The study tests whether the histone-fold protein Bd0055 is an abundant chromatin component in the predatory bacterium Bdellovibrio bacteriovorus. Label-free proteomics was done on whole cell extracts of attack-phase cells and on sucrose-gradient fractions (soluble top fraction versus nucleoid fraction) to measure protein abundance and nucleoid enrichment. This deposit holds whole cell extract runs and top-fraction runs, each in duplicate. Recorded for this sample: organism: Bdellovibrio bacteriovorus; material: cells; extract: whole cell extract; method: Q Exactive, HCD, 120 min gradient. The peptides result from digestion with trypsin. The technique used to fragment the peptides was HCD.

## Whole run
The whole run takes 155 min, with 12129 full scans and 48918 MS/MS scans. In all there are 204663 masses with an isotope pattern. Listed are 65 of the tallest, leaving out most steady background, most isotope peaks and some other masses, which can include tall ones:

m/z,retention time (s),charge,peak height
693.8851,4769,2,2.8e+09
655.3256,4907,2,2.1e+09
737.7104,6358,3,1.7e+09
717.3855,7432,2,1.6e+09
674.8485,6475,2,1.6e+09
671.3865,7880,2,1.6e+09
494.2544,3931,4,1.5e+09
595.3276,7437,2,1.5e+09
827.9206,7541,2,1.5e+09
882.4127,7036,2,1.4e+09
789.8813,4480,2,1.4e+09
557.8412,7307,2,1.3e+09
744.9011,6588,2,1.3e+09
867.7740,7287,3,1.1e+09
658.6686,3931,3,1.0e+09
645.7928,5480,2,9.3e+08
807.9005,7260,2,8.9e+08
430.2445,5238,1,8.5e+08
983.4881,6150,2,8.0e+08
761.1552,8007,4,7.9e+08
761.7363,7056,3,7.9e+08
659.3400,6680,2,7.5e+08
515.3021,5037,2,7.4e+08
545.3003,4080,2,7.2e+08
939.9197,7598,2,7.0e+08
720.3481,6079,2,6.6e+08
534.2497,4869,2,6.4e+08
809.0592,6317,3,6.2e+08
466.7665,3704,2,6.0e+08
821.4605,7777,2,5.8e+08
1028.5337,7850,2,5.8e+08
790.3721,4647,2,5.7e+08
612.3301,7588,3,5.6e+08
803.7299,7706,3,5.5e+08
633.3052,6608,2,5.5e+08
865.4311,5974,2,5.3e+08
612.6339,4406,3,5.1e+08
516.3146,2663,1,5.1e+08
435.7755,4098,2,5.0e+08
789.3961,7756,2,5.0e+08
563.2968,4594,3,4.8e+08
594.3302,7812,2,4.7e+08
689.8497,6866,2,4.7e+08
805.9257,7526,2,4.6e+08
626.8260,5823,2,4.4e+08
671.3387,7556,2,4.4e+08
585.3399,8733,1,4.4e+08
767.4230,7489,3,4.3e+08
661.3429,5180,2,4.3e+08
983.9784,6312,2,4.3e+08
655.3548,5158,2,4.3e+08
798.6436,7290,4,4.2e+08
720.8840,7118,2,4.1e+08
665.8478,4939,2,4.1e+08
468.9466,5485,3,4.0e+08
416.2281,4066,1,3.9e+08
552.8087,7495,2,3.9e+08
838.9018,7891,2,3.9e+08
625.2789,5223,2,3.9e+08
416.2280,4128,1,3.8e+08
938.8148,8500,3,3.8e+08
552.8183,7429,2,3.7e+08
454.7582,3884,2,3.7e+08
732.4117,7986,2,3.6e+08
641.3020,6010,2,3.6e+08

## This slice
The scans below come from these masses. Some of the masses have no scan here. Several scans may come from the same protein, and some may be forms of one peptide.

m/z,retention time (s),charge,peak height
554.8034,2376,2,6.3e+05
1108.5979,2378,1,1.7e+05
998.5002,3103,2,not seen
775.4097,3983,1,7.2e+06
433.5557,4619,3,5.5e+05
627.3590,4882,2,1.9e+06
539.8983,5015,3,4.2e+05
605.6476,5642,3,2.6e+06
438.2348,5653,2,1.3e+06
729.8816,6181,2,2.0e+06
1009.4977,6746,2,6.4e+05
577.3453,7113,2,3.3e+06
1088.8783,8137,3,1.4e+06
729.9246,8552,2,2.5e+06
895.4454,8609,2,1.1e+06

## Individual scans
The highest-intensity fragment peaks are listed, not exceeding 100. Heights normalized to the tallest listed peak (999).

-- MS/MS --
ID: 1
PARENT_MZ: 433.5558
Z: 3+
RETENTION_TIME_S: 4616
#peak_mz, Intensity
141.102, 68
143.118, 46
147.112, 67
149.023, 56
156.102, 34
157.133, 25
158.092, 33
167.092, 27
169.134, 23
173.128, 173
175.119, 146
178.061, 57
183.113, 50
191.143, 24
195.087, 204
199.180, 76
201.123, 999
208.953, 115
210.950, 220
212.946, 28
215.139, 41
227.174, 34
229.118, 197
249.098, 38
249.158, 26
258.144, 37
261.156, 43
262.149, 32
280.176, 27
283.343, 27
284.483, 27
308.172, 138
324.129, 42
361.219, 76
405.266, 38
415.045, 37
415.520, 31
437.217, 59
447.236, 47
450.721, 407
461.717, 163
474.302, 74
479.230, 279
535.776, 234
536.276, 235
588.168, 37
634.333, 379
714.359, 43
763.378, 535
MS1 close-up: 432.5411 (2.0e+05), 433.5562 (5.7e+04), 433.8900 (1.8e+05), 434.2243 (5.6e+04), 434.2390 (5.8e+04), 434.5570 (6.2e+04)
Assignment: DLLGHEC[Carbamidomethyl]IVSR
Posterior probability: 99%
Protein: Transcriptional regulator, LysR family (lysR, Q6MPF3)
Identified fragments: 175.119 (y1), 262.149 (y2), 361.219 (y3), 474.302 (y4), 634.333 (y5), 763.378 (y6), 450.721 (y7^2), 479.230 (y8^2), 535.776 (y9^2), 229.118 (b2), 536.276 (b5), 158.092 (y1-17), 201.123 (a2), 167.092 (int GH-28), 195.087 (int GH), 199.180 (int LL-28), 227.174 (int LL), 308.172 (int LGH), 324.129 (int GHE)

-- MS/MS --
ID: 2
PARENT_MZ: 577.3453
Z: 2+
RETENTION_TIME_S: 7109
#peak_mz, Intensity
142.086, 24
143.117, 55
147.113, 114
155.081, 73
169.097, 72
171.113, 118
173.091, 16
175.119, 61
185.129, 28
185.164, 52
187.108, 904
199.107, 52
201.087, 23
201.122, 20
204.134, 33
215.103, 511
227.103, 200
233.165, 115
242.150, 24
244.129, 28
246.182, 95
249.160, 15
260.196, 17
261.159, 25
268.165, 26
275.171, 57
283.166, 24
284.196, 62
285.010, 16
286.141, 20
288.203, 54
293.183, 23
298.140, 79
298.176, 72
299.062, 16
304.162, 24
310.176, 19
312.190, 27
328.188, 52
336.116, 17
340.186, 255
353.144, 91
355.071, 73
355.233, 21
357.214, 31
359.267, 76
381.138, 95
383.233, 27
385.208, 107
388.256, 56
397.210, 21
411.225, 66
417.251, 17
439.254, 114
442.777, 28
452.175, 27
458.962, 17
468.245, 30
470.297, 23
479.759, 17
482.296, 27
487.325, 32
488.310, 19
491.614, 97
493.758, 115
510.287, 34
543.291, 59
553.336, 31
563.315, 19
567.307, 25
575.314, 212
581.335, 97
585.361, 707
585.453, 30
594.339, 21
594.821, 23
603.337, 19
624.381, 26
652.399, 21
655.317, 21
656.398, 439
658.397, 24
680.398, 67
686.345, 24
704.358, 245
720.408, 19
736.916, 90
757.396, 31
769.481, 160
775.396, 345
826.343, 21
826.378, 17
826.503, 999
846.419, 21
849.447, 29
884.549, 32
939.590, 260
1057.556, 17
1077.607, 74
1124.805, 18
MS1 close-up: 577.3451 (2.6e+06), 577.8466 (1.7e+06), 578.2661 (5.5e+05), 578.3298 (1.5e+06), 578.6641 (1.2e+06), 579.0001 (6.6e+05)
Assignment: DVIGLAPEIVK
Posterior probability: 99%
Protein: Amino acid ABC transporter, periplasmic amino acid-binding (Bd2089, Q6MLC3)
Identified fragments: 147.113 (y1), 246.182 (y2), 359.267 (y3), 488.310 (y4), 585.361 (y5), 293.183 (y5^2), 656.398 (y6), 769.481 (y7), 826.503 (y8), 939.590 (y9), 470.297 (y9^2), 215.103 (b2), 328.188 (b3), 385.208 (b4), 310.176 (b3-18), 187.108 (a2), 357.214 (a4), 143.117 (int IG-28), 169.097 (int AP), 171.113 (int IG), 185.129 (int LA), 199.107 (int PE-28), 227.103 (int PE), 242.150 (int GLA), 284.196 (int IGL), 298.140 (int APE), 340.186 (int PEI), 355.233 (int IGLA), 411.225 (int LAPE), 439.254 (int PEIV)
Likely co-fragmented peptide: IFPGIQGGPLEHVIAGK, 3+, precursor 578.33. Ions: 204.134 (y2), 261.159 (b2), 275.171 (y3), 388.256 (y4), 487.325 (y5), 624.381 (y6), 1077.607 (y11)

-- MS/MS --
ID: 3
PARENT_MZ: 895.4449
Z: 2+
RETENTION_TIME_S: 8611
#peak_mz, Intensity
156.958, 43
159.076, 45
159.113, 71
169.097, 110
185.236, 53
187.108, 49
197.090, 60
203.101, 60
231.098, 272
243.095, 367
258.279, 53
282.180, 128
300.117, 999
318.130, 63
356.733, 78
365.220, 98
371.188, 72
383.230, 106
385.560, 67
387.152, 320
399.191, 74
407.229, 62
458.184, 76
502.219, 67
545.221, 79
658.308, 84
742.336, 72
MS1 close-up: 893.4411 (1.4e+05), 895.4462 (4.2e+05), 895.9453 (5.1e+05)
Assignment: unidentified

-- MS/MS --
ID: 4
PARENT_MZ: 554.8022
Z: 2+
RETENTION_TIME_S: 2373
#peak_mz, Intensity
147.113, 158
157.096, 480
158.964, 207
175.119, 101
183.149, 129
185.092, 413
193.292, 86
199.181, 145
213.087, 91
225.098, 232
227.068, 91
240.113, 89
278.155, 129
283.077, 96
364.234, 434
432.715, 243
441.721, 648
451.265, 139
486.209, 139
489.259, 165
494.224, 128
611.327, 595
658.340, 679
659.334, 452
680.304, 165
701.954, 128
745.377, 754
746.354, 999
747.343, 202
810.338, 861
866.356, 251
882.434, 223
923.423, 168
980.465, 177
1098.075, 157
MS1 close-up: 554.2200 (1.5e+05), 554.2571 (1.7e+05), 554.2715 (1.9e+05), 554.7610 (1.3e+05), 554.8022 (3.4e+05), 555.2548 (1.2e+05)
Assignment: ILHSPSPTEK
Posterior probability: 90%
Protein: Amino acid ABC transporter, periplasmic amino acid-binding (Bd2089, Q6MLC3)
Identified fragments: 147.113 (y1), 658.340 (y6), 745.377 (y7), 882.434 (y8), 441.721 (y8^2), 364.234 (b3), 451.265 (b4), 432.715 (y8-18^2), 489.259 (y9-18^2), 199.181 (a2)

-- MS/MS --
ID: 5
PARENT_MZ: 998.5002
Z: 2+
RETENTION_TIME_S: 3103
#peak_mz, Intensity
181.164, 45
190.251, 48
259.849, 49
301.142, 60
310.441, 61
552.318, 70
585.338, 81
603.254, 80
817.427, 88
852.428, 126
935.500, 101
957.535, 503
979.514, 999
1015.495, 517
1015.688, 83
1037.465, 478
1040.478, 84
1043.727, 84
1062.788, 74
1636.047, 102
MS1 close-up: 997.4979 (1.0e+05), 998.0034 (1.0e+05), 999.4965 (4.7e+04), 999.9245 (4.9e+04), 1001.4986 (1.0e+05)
Assignment: no reliable match

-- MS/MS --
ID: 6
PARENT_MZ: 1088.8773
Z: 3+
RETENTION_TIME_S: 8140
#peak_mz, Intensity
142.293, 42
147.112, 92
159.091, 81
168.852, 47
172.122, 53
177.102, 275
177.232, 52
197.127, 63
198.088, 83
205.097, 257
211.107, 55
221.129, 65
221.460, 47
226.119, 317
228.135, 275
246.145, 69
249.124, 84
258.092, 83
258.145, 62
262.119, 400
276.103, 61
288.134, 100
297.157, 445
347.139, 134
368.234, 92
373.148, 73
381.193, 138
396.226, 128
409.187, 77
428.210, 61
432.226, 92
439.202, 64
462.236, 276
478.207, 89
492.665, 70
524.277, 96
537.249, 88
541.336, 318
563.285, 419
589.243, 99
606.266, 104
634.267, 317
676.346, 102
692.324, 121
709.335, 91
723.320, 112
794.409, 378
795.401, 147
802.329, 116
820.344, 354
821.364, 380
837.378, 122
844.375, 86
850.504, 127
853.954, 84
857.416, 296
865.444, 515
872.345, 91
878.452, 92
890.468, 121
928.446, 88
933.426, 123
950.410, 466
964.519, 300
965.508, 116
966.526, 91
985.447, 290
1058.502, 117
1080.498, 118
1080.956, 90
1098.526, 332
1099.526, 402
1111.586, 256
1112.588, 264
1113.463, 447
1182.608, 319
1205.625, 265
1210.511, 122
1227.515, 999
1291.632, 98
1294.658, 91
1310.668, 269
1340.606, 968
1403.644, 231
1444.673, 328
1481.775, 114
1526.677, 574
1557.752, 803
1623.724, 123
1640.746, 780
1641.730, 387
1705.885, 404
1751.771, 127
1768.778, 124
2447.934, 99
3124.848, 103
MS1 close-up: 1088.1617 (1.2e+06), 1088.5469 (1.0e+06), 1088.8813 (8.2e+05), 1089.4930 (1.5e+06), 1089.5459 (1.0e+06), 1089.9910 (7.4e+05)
Assignment: MGSAIGGGDFTEHALIPQAVQAFVAGNSFELK via the M+2 peak
Posterior probability: 90%
Protein: CDP-D-glucose-4,6-dehydratase (rfbG, Q6MMG6)
Identified fragments: 147.112 (y1), 794.409 (y7), 865.444 (y8), 964.519 (y9), 1111.586 (y10), 1182.608 (y11), 1310.668 (y12), 1705.885 (y16), 966.526 (y18^2), 276.103 (b3), 347.139 (b4), 1444.673 (b15), 1557.752 (b16), 258.092 (b3-18), 228.135 (int IGG), 297.157 (int PQA), 396.226 (int PQAV), 1112.588 (y10 M+1)

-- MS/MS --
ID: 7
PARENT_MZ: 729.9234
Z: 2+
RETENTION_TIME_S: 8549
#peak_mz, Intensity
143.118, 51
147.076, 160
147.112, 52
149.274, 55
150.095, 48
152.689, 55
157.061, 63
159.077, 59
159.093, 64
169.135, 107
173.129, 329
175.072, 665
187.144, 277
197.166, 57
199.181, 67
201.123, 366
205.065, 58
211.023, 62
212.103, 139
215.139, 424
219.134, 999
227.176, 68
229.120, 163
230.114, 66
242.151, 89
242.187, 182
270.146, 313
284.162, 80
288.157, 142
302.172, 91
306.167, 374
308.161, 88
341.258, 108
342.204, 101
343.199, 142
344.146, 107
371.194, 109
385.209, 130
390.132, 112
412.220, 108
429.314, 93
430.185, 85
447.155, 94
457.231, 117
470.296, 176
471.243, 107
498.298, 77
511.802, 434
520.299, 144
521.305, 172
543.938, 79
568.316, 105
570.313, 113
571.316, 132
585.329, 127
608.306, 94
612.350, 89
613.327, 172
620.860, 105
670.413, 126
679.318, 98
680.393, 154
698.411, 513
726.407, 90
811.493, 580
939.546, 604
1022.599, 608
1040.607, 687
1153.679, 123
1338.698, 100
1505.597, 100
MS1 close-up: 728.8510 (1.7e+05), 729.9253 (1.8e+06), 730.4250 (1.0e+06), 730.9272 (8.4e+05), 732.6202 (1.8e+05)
Assignment: IKVEDLLQTLSSL
Posterior probability: 99%
Protein: Uncharacterized protein (Bd0691, Q6MPZ7)
Identified fragments: 219.134 (y2), 306.167 (y3), 520.299 (y5), 242.187 (b2), 341.258 (b3), 470.296 (b4), 585.329 (b5), 698.411 (b6), 811.493 (b7), 939.546 (b8), 1040.607 (b9), 1153.679 (b10), 620.860 (b11^2), 201.123 (y2-18), 288.157 (y3-18), 680.393 (b6-18), 1022.599 (b9-18), 511.802 (b9-18^2), 612.350 (b11-17^2), 670.413 (a6), 147.076 (int SS-28), 157.061 (int SS-18), 175.072 (int SS), 187.144 (int TL-28), 199.181 (int LL-28), 212.103 (int QT-18), 215.139 (int TL), 227.176 (int LL), 229.120 (int VE), 230.114 (int QT), 242.151 (int LQ), 284.162 (int TLS-18), 302.172 (int TLS), 342.204 (int DLL), 343.199 (int LQT), 344.146 (int VED), 457.231 (int VEDL), 471.243 (int EDLL)

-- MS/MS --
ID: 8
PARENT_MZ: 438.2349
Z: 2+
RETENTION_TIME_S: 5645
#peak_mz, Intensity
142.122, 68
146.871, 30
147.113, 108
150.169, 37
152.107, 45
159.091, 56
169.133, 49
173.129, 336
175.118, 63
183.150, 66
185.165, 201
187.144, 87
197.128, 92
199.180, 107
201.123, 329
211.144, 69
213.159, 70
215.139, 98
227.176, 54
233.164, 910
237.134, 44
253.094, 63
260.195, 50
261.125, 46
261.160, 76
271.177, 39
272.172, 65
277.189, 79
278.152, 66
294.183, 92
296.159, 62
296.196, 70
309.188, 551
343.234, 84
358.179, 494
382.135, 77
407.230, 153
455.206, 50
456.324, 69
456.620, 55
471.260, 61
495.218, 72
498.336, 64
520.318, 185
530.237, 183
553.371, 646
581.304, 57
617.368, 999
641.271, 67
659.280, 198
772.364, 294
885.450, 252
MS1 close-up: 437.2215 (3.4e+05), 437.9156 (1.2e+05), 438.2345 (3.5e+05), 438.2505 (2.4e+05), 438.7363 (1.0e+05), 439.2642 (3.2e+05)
Assignment: no reliable match

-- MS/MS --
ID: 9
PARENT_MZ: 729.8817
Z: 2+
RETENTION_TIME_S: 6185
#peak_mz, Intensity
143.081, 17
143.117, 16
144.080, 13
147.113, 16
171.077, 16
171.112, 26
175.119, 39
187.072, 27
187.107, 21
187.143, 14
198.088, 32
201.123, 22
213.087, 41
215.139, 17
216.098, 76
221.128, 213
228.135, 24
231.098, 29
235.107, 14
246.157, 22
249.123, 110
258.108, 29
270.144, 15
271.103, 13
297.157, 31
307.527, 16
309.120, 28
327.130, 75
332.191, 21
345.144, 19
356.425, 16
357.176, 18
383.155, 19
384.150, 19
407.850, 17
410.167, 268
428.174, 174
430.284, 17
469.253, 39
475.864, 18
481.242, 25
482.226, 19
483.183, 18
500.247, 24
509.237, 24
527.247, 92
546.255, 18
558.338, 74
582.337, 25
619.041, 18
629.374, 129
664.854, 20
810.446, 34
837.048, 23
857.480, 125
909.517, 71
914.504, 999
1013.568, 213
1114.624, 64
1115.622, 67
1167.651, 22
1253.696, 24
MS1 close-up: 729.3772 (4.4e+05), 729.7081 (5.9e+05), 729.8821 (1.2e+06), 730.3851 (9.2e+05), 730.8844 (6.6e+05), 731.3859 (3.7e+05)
Assignment: ETNTVGEVAQALAR
Posterior probability: 99%
Protein: CDP-D-glucose-4,6-dehydratase (rfbG, Q6MMG6)
Identified fragments: 175.119 (y1), 246.157 (y2), 430.284 (y4), 558.338 (y5), 629.374 (y6), 857.480 (y8), 914.504 (y9), 1013.568 (y10), 1114.624 (y11), 231.098 (b2), 345.144 (b3), 213.087 (b2-18), 327.130 (b3-18), 428.174 (b4-18), 527.247 (b5-18), 143.117 (int VA-28), 171.112 (int VA), 187.072 (int GE), 198.088 (int TN-18), 201.123 (int TV), 216.098 (int TN), 357.176 (int GEVA), 1115.622 (y11 M+1)

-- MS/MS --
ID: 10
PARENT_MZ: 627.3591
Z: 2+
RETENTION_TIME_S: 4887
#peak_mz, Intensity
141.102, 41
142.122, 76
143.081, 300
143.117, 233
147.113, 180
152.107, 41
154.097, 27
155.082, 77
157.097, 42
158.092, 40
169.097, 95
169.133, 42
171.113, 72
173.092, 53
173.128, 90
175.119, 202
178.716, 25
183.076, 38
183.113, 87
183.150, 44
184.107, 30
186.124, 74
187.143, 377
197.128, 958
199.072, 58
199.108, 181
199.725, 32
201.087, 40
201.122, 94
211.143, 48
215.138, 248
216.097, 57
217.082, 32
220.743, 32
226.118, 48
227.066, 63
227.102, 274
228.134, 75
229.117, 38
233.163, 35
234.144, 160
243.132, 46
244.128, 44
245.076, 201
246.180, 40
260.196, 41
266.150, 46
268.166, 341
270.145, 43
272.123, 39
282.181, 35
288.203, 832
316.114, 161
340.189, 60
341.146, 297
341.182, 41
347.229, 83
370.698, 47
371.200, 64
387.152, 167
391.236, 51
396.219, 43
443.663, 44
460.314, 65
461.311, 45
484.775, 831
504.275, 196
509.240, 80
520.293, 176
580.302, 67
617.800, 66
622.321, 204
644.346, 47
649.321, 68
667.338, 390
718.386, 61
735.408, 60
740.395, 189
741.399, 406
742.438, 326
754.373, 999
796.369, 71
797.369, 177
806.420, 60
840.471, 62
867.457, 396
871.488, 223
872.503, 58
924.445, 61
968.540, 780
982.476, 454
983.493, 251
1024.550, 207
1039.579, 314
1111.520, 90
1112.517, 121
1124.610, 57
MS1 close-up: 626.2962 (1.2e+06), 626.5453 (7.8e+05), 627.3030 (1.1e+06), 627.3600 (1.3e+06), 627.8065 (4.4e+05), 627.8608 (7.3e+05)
Assignment: LTAPENPALLSK
Posterior probability: 99%
Protein: Uncharacterized protein (Bd0691, Q6MPZ7)
Identified fragments: 147.113 (y1), 234.144 (y2), 347.229 (y3), 460.314 (y4), 742.438 (y7), 871.488 (y8), 968.540 (y9), 484.775 (y9^2), 1039.579 (y10), 520.293 (y10^2), 215.138 (b2), 197.128 (b2-18), 268.166 (b3-18), 187.143 (a2), 270.145 (int TAP), 282.181 (int PAL), 341.146 (int PEN), 622.321 (int PENPAL)

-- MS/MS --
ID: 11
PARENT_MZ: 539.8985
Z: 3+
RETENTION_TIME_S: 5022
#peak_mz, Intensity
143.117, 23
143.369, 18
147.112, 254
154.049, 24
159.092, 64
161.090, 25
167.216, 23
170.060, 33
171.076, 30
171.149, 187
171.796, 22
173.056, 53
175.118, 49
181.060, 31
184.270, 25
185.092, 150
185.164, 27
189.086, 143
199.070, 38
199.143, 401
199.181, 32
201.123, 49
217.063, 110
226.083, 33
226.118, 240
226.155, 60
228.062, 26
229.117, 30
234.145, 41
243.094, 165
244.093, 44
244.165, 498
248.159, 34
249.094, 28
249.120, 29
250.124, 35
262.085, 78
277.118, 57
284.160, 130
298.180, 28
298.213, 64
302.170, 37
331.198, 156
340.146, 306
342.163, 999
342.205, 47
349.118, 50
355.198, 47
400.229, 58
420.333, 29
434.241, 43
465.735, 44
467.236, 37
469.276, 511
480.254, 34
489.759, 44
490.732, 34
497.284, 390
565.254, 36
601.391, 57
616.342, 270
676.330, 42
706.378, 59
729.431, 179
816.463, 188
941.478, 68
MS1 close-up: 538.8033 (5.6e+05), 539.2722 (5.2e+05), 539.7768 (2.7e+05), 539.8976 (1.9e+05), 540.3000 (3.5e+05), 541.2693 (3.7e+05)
Assignment: no peptide assigned

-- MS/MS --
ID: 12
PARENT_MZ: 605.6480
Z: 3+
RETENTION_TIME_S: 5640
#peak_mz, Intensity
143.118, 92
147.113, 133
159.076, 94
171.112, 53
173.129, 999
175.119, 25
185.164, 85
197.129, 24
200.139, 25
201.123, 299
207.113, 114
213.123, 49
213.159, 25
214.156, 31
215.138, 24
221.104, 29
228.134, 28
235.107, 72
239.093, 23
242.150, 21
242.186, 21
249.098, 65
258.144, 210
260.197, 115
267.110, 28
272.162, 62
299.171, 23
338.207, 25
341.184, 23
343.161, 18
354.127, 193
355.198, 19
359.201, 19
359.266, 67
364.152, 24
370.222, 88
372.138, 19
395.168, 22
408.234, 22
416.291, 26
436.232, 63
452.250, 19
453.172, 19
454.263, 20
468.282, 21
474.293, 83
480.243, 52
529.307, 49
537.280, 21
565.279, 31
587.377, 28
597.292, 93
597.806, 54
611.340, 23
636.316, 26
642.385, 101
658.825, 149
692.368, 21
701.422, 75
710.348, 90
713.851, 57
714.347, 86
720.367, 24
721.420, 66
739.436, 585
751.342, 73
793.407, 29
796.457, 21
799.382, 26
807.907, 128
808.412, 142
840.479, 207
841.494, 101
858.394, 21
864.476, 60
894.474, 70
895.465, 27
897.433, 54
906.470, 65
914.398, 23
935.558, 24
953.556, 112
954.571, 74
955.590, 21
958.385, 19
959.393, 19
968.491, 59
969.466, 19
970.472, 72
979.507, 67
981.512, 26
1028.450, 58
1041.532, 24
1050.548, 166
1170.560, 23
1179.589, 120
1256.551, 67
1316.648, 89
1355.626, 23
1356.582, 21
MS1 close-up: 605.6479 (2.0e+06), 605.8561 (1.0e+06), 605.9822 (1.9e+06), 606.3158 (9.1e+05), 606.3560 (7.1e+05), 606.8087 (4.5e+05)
Assignment: SLAVQHEADYNLDVLK
Posterior probability: 99%
Protein: Uncharacterized protein (Bd0691, Q6MPZ7)
Identified fragments: 147.113 (y1), 260.197 (y2), 359.266 (y3), 474.293 (y4), 587.377 (y5), 701.422 (y6), 864.476 (y7), 979.507 (y8), 1050.548 (y9), 1179.589 (y10), 1316.648 (y11), 658.825 (y11^2), 807.907 (y14^2), 201.123 (b2), 272.162 (b3), 242.186 (y2-18), 713.851 (y12-18^2), 714.347 (y12-17^2), 173.129 (a2), 299.171 (int AVQ), 343.161 (int NLD), 395.168 (int QHE), 436.232 (int AVQH), 453.172 (int HEAD), 808.412 (y14^2 M+1)
Likely co-fragmented peptide: TGVLTPPEGVLK, 2+, precursor 605.86. Ions: 159.076 (b2), 258.144 (b3), 642.385 (y6), 739.436 (y7), 840.479 (y8)

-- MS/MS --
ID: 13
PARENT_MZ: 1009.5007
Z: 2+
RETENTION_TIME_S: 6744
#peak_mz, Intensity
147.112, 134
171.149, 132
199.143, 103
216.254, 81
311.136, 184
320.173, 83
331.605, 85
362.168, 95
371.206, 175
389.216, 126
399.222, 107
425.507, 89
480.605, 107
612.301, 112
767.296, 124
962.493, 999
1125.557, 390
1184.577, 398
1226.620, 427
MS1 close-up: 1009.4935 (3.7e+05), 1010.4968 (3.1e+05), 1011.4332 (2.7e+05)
Assignment: VVGTTNGYTYPTDFLQNK
Posterior probability: 90%
Protein: Amino acid ABC transporter, periplasmic amino acid-binding (Bd2089, Q6MLC3)
Identified fragments: 147.112 (y1), 389.216 (y3), 962.493 (y8), 1125.557 (y9), 1226.620 (y10), 199.143 (b2), 371.206 (y3-18), 612.301 (b7-17), 171.149 (a2), 362.168 (int TYP)

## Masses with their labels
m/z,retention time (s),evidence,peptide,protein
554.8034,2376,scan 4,ILHSPSPTEK,"Amino acid ABC transporter, periplasmic amino acid-binding (Q6MLC3)"
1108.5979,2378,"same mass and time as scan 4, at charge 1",ILHSPSPTEK,"Amino acid ABC transporter, periplasmic amino acid-binding (Q6MLC3)"
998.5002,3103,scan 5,unassigned,-
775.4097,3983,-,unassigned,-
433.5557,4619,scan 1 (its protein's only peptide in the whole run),DLLGHEC[Carbamidomethyl]IVSR,lysR (rests on one peptide)
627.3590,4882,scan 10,LTAPENPALLSK,Uncharacterized protein (Q6MPZ7)
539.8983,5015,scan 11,unassigned,-
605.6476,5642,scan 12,SLAVQHEADYNLDVLK,Uncharacterized protein (Q6MPZ7)
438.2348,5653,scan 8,unassigned,-
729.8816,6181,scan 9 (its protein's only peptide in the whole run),ETNTVGEVAQALAR,rfbG (rests on one peptide)
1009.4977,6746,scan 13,VVGTTNGYTYPTDFLQNK,"Amino acid ABC transporter, periplasmic amino acid-binding (Q6MLC3)"
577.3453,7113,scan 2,DVIGLAPEIVK,"Amino acid ABC transporter, periplasmic amino acid-binding (Q6MLC3)"
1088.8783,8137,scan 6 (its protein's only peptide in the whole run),MGSAIGGGDFTEHALIPQAVQAFVAGNSFELK via the M+2 peak,rfbG (rests on one peptide)
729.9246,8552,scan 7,IKVEDLLQTLSSL,Uncharacterized protein (Q6MPZ7)
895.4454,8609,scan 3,unassigned,-

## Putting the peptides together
- Scans 2, 4 and 13: 3 peptides of Amino acid ABC transporter, periplasmic amino acid-binding (Bd2089, Q6MLC3). These scans cover residues 48-58, 137-154 and 156-165 of its 257 residues.
- Scans 6 and 9: 2 peptides of CDP-D-glucose-4,6-dehydratase (rfbG, Q6MMG6). These scans cover residues 191-222 and 264-277 of its 341 residues.
- Scans 7, 10 and 12: 3 peptides of Uncharacterized protein (Bd0691, Q6MPZ7). These scans cover residues 135-150, 166-177 and 333-345 of its 345 residues.